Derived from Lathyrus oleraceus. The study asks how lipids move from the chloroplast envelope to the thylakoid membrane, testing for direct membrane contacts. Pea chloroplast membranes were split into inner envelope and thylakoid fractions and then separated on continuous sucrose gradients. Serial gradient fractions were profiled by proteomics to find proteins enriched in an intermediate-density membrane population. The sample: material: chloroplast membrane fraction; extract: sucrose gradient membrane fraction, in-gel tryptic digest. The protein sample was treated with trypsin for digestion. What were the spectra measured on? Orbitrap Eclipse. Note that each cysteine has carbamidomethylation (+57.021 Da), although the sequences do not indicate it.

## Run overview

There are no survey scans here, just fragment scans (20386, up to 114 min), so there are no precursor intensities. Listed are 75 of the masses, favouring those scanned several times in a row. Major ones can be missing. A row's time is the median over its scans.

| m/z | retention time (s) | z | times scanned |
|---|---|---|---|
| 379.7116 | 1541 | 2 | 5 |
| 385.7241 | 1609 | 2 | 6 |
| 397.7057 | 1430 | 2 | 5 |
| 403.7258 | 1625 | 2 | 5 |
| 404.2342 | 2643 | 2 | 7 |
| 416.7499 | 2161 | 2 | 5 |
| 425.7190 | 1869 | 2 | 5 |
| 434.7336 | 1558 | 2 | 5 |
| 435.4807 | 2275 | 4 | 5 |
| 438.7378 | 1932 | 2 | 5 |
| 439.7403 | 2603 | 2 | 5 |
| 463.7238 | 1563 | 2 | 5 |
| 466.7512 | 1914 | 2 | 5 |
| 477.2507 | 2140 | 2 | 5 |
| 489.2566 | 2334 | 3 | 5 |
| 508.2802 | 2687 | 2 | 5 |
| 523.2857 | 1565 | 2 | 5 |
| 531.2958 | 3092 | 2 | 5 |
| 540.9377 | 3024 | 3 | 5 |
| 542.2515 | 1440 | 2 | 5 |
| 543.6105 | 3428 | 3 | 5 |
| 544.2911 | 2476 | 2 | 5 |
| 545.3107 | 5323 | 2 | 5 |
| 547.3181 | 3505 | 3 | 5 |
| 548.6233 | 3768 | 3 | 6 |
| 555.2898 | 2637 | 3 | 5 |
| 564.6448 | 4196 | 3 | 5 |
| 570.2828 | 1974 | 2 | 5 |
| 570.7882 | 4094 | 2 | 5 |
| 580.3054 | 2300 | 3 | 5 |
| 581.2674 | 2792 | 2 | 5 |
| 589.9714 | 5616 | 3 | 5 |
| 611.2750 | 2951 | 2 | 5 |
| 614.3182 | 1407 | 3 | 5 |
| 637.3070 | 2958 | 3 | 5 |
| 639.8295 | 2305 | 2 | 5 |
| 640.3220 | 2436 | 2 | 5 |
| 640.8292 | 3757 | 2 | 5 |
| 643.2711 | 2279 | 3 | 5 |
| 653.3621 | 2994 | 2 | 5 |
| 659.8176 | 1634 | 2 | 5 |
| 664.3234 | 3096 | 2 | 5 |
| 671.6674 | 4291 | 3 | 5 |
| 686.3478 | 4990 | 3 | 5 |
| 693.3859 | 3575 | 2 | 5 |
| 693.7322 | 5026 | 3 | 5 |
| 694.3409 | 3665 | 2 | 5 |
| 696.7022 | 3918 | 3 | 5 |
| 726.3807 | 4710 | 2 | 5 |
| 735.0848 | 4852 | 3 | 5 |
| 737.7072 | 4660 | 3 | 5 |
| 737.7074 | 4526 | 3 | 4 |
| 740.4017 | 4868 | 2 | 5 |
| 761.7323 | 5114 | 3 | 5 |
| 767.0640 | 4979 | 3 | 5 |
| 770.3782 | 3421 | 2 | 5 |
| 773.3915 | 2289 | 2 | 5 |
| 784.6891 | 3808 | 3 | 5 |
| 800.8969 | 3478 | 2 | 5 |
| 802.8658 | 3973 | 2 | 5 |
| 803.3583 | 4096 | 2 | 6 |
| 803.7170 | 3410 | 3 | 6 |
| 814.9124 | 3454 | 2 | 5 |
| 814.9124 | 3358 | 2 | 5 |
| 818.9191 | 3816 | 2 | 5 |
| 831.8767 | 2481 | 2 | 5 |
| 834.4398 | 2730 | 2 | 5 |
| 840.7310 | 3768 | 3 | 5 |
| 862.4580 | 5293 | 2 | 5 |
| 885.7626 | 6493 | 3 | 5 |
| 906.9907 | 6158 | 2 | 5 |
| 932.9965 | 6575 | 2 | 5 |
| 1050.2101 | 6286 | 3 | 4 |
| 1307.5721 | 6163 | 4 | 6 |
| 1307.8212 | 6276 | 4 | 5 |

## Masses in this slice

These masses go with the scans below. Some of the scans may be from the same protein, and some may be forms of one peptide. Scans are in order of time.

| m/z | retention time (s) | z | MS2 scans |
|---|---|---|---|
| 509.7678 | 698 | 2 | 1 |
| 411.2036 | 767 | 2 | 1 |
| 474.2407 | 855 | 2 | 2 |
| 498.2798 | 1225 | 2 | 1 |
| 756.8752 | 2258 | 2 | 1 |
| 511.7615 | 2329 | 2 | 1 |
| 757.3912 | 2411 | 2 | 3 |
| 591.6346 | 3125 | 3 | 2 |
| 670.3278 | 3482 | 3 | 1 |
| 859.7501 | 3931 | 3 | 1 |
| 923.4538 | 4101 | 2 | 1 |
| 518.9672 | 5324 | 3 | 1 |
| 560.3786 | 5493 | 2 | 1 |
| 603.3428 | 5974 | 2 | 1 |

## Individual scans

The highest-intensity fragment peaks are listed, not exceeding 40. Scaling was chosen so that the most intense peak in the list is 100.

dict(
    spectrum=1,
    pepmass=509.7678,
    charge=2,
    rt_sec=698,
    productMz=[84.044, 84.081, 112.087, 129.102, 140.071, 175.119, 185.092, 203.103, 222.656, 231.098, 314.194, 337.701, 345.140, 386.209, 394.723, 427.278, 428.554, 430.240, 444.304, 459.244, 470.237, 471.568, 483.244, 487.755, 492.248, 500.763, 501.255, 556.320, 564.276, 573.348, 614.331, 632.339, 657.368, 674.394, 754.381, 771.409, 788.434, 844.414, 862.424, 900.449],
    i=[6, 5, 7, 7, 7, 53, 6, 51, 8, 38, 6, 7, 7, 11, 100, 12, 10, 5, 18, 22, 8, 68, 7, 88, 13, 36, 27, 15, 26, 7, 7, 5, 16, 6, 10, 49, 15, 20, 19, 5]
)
First choice: TENTEIRR, 99%
From: Acyl-activating enzyme 16 (KIW84_052949, A0A9D5AI35)
Marked peaks:
84.04  immonium E-18
112.09  immonium R-17
175.12  y1
203.10  a2
231.10  b2
314.19  y2-17
337.70  y5(2+)
345.14  b3
386.21  y6-17(2+)
394.72  y6(2+)
427.28  y3-17
444.30  y3
459.24  y7(2+)
500.76  p-18(2+)
501.26  p-17(2+)
556.32  y4-17
573.35  y4
657.37  y5-17
674.39  y5
771.41  y6-17
788.43  y6
844.41  b7
900.45  y7-17

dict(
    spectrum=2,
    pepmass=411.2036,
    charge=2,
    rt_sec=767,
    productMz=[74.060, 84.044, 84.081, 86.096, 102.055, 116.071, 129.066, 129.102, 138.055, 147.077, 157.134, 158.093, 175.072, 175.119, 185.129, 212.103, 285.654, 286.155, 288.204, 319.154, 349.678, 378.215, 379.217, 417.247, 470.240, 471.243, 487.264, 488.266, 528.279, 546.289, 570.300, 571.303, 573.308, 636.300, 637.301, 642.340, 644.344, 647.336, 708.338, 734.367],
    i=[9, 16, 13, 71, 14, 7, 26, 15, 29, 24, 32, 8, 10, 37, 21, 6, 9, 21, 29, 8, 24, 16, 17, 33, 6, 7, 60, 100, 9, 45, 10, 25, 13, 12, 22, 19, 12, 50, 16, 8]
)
First choice: SSTEELR, 99%
From: Acyl-activating enzyme 16 (KIW84_052949, A0A9D5AI35)
Marked peaks:
74.06  immonium T
84.04  immonium E-18
86.10  immonium L/I
102.06  immonium E
147.08  a2
158.09  y1-17
175.07  b2
175.12  y1
288.20  y2
417.25  y3
528.28  y4-18
546.29  y4
647.34  y5
734.37  y6

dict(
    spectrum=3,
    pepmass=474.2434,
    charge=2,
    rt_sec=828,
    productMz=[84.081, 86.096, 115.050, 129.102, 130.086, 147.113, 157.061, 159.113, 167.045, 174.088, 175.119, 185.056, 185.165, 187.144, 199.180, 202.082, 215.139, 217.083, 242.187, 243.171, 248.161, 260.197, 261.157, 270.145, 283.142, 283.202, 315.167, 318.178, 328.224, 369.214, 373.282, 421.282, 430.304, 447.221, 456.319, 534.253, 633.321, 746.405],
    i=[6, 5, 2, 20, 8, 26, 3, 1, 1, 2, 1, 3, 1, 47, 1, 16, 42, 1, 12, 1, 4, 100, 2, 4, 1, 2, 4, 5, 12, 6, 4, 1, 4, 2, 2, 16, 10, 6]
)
First choice: SNLVSEGNK, 99%
From: Acyl-activating enzyme 16 (KIW84_052949, A0A9D5AI35)
Marked peaks:
84.08  immonium K-17
86.10  immonium L/I
129.10  y1-18
130.09  y1-17
147.11  y1
174.09  a2
185.06  b2-17
202.08  b2
261.16  y2
315.17  b3
318.18  y3
447.22  y4
534.25  y5
633.32  y6
746.41  y7

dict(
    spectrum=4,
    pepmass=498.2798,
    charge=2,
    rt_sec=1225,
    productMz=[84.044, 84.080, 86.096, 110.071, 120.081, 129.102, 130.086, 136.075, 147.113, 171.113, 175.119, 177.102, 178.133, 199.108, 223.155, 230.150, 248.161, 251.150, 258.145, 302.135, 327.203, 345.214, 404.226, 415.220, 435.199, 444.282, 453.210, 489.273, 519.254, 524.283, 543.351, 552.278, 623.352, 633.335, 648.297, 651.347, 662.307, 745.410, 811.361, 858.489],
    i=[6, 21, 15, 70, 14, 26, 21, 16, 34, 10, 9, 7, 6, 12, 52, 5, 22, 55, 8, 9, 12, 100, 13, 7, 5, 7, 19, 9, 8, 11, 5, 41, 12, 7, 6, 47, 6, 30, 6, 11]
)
First choice: HLSDVVPTK, 99%
From: Acyl-activating enzyme 16 (KIW84_052949, A0A9D5AI35)
Marked peaks:
84.08  immonium K-17
86.10  immonium L/I
110.07  immonium H
129.10  y1-18
130.09  y1-17
147.11  y1
171.11  int(PT-28)
199.11  int(PT)
223.16  a2
230.15  y2-18
248.16  y2
251.15  b2
302.14  int(SDV)
327.20  y3-18
345.21  y3
415.22  int(LSDV)
435.20  b4-18
444.28  y4
453.21  b4
489.27  p-18(2+)
524.28  a5
543.35  y5
552.28  b5
623.35  a6
633.34  b6-18
651.35  b6
745.41  y7
858.49  y8

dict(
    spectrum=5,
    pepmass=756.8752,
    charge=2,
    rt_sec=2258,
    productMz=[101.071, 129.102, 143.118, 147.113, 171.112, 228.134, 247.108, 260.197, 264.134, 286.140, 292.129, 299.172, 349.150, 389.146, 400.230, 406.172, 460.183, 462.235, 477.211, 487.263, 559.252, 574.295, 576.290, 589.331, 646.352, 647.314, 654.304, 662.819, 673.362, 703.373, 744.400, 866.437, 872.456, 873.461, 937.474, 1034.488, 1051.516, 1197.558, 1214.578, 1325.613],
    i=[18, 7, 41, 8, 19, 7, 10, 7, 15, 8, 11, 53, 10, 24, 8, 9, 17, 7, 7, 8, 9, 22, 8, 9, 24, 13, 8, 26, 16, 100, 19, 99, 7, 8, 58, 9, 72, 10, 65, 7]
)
First choice: AVQYNAYGGGSNALK, 99%
From: Enoyl reductase (ER) domain-containing protein (KIW84_034681, A0A9D4XZ89)
Marked peaks:
101.07  immonium Q
129.10  y1-18
143.12  a2
147.11  y1
171.11  b2
228.13  int(VQ)
260.20  y2
264.13  int(QY-28)
292.13  int(QY)
299.17  b3
349.15  int(YNA)
406.17  int(QYN)
462.24  b4
477.21  int(QYNA)
559.25  b5-17
589.33  y6
646.35  y7
647.31  b6
662.82  y13-18(2+)
703.37  y8
866.44  y9
937.47  y10
1034.49  y11-17
1051.52  y11
1197.56  y12-17
1214.58  y12
1325.61  y13-17

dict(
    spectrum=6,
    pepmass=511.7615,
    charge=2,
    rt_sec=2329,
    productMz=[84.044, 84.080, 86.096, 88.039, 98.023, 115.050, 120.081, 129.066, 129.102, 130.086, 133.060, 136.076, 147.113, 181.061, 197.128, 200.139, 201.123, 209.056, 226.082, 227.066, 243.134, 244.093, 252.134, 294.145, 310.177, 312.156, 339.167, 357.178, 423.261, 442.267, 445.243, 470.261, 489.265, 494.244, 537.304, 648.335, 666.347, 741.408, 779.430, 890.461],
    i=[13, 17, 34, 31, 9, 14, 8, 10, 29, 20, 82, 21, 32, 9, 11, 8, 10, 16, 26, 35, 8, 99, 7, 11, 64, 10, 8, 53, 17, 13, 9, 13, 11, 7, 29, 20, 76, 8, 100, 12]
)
First choice: DQIENIYK, 99%
From: Acyl-activating enzyme 16 (KIW84_052949, A0A9D5AI35)
Marked peaks:
84.04  immonium E-18
84.08  immonium K-17
86.10  immonium L/I
88.04  a1
129.10  y1-18
130.09  y1-17
136.08  immonium Y
147.11  y1
226.08  b2-18
227.07  b2-17
243.13  int(IE)
244.09  b2
310.18  y2
339.17  b3-18
357.18  b3
423.26  y3
445.24  y7-18(2+)
470.26  int(IENI)
537.30  y4
648.34  y5-18
666.35  y5
779.43  y6
890.46  y7-17

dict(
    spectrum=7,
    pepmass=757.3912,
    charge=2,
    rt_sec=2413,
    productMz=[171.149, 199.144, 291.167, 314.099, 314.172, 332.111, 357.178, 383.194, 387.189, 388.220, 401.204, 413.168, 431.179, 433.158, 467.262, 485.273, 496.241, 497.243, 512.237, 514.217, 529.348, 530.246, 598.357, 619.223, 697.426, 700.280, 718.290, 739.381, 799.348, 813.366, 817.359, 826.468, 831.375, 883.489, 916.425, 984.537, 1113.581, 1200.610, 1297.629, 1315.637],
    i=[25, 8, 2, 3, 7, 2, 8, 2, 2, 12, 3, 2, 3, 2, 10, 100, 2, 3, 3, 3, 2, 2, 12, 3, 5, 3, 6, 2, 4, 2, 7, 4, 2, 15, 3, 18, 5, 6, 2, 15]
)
First choice: VVDSETGEVLPPGSK, 99%
From: Acyl-activating enzyme 16 (KIW84_052949, A0A9D5AI35)
Marked peaks:
171.15  a2
199.14  b2
291.17  y3
314.10  int(DSE-18)
314.17  b3
332.11  int(DSE)
383.19  b4-18
387.19  int(TGEV)
388.22  y4
401.20  b4
431.18  int(VDSE)
433.16  int(DSET)
467.26  y5-18
485.27  y5
512.24  b5-18
530.25  b5
598.36  y6
697.43  y7
799.35  b8-18
817.36  b8
826.47  y8
883.49  y9
916.43  b9
984.54  y10
1113.58  y11
1200.61  y12
1297.63  y13-18
1315.64  y13

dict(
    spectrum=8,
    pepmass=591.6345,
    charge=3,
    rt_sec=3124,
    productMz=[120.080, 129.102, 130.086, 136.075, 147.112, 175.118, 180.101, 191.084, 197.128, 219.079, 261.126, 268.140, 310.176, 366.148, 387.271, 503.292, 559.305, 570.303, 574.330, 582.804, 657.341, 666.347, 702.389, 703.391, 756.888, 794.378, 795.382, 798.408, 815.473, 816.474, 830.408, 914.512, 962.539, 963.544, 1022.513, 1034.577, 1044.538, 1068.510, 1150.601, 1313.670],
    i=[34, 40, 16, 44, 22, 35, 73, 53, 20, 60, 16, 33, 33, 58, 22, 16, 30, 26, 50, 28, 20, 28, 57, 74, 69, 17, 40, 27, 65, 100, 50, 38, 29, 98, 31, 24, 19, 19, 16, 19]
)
Relative to scan 6, the neutral mass is about 750.37 Da heavier. Shared peaks include scan 6's y1, y2 and y5.
First choice: IM[Oxidation]AQYKDQIENIYK, 99%
From: Acyl-activating enzyme 16 (KIW84_052949, A0A9D5AI35)
Marked peaks:
129.10  y1-18
130.09  y1-17
136.08  immonium Y
147.11  y1
197.13  b2-64
261.13  b2
310.18  y2
570.30  p-64(3+)
657.34  y10(2+)
666.35  y5
756.89  y12(2+)
798.41  y13-64(2+)
830.41  y13(2+)
1022.51  y8
1150.60  y9
1313.67  y10
Likely interfering peptide: M[Oxidation]AFLQANITR (2+, m/z 590.81): y1 175.12, b2 219.08, b3 366.15, y4 503.29, y5 574.33, y6 702.39, y7 815.47, y8 962.54

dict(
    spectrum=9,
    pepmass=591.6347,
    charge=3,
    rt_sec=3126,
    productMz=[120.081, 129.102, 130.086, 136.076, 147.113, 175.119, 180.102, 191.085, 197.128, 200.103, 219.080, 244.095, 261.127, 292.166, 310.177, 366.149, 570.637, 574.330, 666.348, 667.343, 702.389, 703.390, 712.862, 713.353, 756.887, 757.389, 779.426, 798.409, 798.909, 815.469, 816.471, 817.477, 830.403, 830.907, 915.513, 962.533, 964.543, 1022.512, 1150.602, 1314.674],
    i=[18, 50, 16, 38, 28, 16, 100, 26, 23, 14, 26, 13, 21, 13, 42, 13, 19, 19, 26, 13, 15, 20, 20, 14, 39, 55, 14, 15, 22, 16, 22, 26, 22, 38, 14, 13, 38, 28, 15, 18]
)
The same precursor as scan 8 and at about the same time. The peaks in common include that scan's b2, y1, y2, y5, y8, y9, y12(2+) and y13(2+).
First choice: IM[Oxidation]AQYKDQIENIYK, 99%
From: Acyl-activating enzyme 16 (KIW84_052949, A0A9D5AI35)
Marked peaks:
129.10  y1-18
130.09  y1-17
136.08  immonium Y
147.11  y1
197.13  b2-64
261.13  b2
292.17  y2-18
310.18  y2
666.35  y5
712.86  y11-17(2+)
756.89  y12(2+)
757.39  y12(2+)+i
779.43  y6
798.41  y13-64(2+)
798.91  y13-64(2+)+i
830.40  y13(2+)
830.91  y13(2+)+i
1022.51  y8
1150.60  y9
Likely interfering peptide: M[Oxidation]AFLQANITR (2+, m/z 590.81): y1 175.12, b2 219.08, b3 366.15, y5 574.33, y6 702.39, y7 815.47

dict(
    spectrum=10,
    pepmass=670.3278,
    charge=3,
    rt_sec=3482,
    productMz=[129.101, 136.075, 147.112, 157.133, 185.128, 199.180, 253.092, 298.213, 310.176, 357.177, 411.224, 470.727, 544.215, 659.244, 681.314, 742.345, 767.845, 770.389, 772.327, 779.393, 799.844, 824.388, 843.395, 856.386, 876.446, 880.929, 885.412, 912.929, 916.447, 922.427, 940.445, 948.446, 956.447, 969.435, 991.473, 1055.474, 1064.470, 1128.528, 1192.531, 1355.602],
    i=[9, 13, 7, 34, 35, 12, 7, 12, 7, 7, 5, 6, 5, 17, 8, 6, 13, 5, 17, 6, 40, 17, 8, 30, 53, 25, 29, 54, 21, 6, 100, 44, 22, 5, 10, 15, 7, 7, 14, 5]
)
First choice: IALIDQYHDPPSTM[Oxidation]TYK, 99%
From: Acyl-activating enzyme 16 (KIW84_052949, A0A9D5AI35)
Marked peaks:
129.10  y1-18
136.08  immonium Y
147.11  y1
157.13  a2
185.13  b2
253.09  int(HD)
298.21  b3
310.18  y2
357.18  int(IDQ)
411.22  y3
470.73  y8(2+)
544.22  int(DQYH)
767.85  y13-64(2+)
779.39  y7-64
799.84  y13(2+)
824.39  y14-64(2+)
843.40  y7
856.39  y14(2+)
876.45  y8-64
880.93  y15-64(2+)
912.93  y15(2+)
916.45  y16-64(2+)
922.43  y8-18
940.45  y8
948.45  y16(2+)
991.47  y9-64
1055.47  y9
1128.53  y10-64
1192.53  y10
1355.60  y11

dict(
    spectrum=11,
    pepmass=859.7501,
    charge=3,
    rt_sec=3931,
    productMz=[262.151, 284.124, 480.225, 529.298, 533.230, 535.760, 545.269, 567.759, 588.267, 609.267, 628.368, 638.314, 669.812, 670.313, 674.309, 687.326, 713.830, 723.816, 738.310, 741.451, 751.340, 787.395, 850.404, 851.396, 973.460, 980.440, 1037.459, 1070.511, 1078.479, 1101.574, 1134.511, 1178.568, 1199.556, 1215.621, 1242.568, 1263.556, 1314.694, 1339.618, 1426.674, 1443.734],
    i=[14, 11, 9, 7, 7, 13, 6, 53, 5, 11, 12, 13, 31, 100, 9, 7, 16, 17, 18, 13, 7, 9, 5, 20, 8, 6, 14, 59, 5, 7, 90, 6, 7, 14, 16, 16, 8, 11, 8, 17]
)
First choice: AKDTIVLSSGENVEPGELEEASM[Oxidation]R, 99%
From: Acyl-activating enzyme 16 (KIW84_052949, A0A9D5AI35)
Marked peaks:
284.12  int(EPG)
480.23  y4
529.30  b5
535.76  y10-64(2+)
545.27  y5-64
567.76  y10(2+)
609.27  y5
628.37  b6
674.31  y6-64
738.31  y6
741.45  b7
787.40  y7-64
851.40  y7
973.46  y9-64
980.44  y8
1037.46  y9
1070.51  y10-64
1101.57  b11
1134.51  y10
1199.56  y11-64
1215.62  b12
1263.56  y11
1314.69  b13
1443.73  b14

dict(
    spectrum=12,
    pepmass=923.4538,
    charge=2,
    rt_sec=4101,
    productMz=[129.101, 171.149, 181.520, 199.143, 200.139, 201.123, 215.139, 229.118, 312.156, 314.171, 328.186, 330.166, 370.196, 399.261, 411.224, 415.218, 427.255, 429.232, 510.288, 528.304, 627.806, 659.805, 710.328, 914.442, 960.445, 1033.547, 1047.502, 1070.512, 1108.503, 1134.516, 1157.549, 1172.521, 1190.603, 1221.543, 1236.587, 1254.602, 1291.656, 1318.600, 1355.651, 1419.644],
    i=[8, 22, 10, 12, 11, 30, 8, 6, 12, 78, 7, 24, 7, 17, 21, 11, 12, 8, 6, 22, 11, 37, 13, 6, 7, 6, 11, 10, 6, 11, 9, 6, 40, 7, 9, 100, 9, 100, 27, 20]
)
First choice: VVDITPSSSSM[Oxidation]M[Oxidation]TFALK, 99%
From: Enoyl reductase (ER) domain-containing protein (KIW84_034681, A0A9D4XZ89)
Marked peaks:
129.10  y1-18
171.15  a2
199.14  b2
201.12  int(DI-28)
215.14  int(IT)
229.12  int(DI)
312.16  int(DIT-18)
314.17  b3
328.19  int(VDI)
330.17  int(DIT)
399.26  a4
427.26  b4
429.23  int(VDIT)
510.29  b5-18
528.30  b5
627.81  y12-64(2+)
659.81  y12(2+)
710.33  y13(2+)
914.44  p-18(2+)
960.45  y8
1070.51  y10-64
1134.52  y10
1157.55  y11-64
1221.54  y11
1254.60  y12-64
1318.60  y12
1355.65  y13-64
1419.64  y13

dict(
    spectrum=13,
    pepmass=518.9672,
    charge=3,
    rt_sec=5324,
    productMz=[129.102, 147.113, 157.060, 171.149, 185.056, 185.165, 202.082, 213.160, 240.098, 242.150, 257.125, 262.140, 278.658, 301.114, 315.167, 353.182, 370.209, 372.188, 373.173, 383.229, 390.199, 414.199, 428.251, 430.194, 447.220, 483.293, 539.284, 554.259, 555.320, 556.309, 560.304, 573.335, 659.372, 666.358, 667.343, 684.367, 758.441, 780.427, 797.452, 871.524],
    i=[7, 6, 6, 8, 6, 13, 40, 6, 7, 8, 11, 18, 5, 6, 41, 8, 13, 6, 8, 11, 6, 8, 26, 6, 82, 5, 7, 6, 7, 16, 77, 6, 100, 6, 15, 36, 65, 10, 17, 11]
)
First choice: SNLIQQIVVIGQDK, 99%
From: Acyl-activating enzyme 16 (KIW84_052949, A0A9D5AI35)
Marked peaks:
129.10  y1-18
147.11  y1
185.06  b2-17
185.17  int(IV-28)
202.08  b2
213.16  int(IV)
242.15  int(IQ)
257.13  int(QQ)
262.14  y2
301.11  int(GQD)
315.17  b3
370.21  int(IQQ)
372.19  y3-18
373.17  y3-17
390.20  y3
414.20  int(IGQD)
428.25  b4
430.19  y4-17
447.22  y4
483.29  int(LIQQ)
539.28  b5-17
555.32  y10-18(2+)
556.31  b5
560.30  y5
659.37  y6
666.36  b6-18
667.34  b6-17
684.37  b6
758.44  y7
780.43  b7-17
797.45  b7
871.52  y8

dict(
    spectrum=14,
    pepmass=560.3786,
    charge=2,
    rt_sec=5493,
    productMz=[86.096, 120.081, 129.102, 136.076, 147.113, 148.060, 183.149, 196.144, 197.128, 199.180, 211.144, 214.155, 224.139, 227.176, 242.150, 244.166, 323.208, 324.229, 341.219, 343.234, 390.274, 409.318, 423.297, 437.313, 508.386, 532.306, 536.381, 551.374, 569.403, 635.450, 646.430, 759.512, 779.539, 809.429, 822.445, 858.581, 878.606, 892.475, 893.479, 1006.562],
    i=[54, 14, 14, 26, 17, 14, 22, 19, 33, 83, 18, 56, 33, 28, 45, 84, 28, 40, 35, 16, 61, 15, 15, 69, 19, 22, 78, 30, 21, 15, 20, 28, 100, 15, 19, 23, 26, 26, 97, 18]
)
First choice: QLVPLLLVPK, 99%
From: Enoyl reductase (ER) domain-containing protein (KIW84_034681, A0A9D4XZ89)
Marked peaks:
86.10  immonium L/I
129.10  y1-18
147.11  y1
183.15  int(PL-28)
197.13  int(VP)
199.18  int(LL-28)
211.14  int(PL)
214.16  a2
224.14  b2-18
227.18  int(LL)
242.15  b2
244.17  y2
323.21  b3-18
324.23  int(PLL)
341.22  b3
343.23  y3
390.27  y7(2+)
423.30  int(LVPL)
437.31  int(PLLL)
536.38  int(PLLLV)
551.37  p-18(2+)
569.40  y5
646.43  b6-18
759.51  b7-18
779.54  y7
858.58  b8-18
878.61  y8

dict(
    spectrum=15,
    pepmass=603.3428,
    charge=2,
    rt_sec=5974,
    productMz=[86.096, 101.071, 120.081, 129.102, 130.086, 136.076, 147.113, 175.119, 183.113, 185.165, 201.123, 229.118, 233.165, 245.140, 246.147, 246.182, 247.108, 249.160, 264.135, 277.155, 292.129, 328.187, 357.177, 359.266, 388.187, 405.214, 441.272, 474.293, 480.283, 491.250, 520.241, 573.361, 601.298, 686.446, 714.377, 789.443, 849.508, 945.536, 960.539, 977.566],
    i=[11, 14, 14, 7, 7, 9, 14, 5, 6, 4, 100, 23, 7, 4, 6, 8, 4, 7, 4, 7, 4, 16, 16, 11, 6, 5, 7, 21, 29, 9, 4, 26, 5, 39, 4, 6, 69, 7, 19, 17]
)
First choice: DLQYLVDLVK, 99%
From: Enoyl reductase (ER) domain-containing protein (KIW84_034681, A0A9D4XZ89)
Marked peaks:
86.10  immonium L/I
101.07  immonium Q
129.10  y1-18
130.09  y1-17
136.08  immonium Y
147.11  y1
201.12  a2
229.12  b2
246.18  y2
249.16  int(YL-28)
264.14  int(QY-28)
277.16  int(YL)
292.13  int(QY)
328.19  int(LVD)
357.18  b3
359.27  y3
405.21  int(LQY)
441.27  int(LVDL)
474.29  y4
480.28  y8-18(2+)
491.25  int(YLVD)
520.24  b4
573.36  y5
686.45  y6
714.38  b6-18
849.51  y7
960.54  y8-17
977.57  y8

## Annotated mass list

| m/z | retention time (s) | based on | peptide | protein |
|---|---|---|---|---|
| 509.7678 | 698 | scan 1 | TENTEIRR | Acyl-activating enzyme 16 (A0A9D5AI35) |
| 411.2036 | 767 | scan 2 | SSTEELR | Acyl-activating enzyme 16 (A0A9D5AI35) |
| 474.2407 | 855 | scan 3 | SNLVSEGNK | Acyl-activating enzyme 16 (A0A9D5AI35) |
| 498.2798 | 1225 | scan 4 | HLSDVVPTK | Acyl-activating enzyme 16 (A0A9D5AI35) |
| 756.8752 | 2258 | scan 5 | AVQYNAYGGGSNALK | Enoyl reductase (ER) domain-containing protein (A0A9D4XZ89) |
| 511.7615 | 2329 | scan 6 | DQIENIYK | Acyl-activating enzyme 16 (A0A9D5AI35) |
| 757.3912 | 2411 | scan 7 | VVDSETGEVLPPGSK | Acyl-activating enzyme 16 (A0A9D5AI35) |
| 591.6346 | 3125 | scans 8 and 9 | IM[Oxidation]AQYKDQIENIYK | Acyl-activating enzyme 16 (A0A9D5AI35) |
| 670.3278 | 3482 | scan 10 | IALIDQYHDPPSTM[Oxidation]TYK | Acyl-activating enzyme 16 (A0A9D5AI35) |
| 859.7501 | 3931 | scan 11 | AKDTIVLSSGENVEPGELEEASM[Oxidation]R | Acyl-activating enzyme 16 (A0A9D5AI35) |
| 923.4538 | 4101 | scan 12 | VVDITPSSSSM[Oxidation]M[Oxidation]TFALK | Enoyl reductase (ER) domain-containing protein (A0A9D4XZ89) |
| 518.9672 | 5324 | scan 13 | SNLIQQIVVIGQDK | Acyl-activating enzyme 16 (A0A9D5AI35) |
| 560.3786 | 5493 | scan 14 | QLVPLLLVPK | Enoyl reductase (ER) domain-containing protein (A0A9D4XZ89) |
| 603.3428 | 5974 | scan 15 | DLQYLVDLVK | Enoyl reductase (ER) domain-containing protein (A0A9D4XZ89) |

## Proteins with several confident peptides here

- Scans 1, 2, 3, 4, 6, 7, 8, 9, 10, 11 and 13: 10 peptides of Acyl-activating enzyme 16 (KIW84_052949, A0A9D5AI35). These scans cover residues 50-57, 93-109, 164-170, 213-221, 291-299, 510-524, 585-622 and 705-718 of its 738 residues.
- Scans 5, 12, 14 and 15: 4 peptides of Enoyl reductase (ER) domain-containing protein (KIW84_034681, A0A9D4XZ89). These scans cover residues 8-22, 247-263, 271-280 and 283-292 of its 329 residues.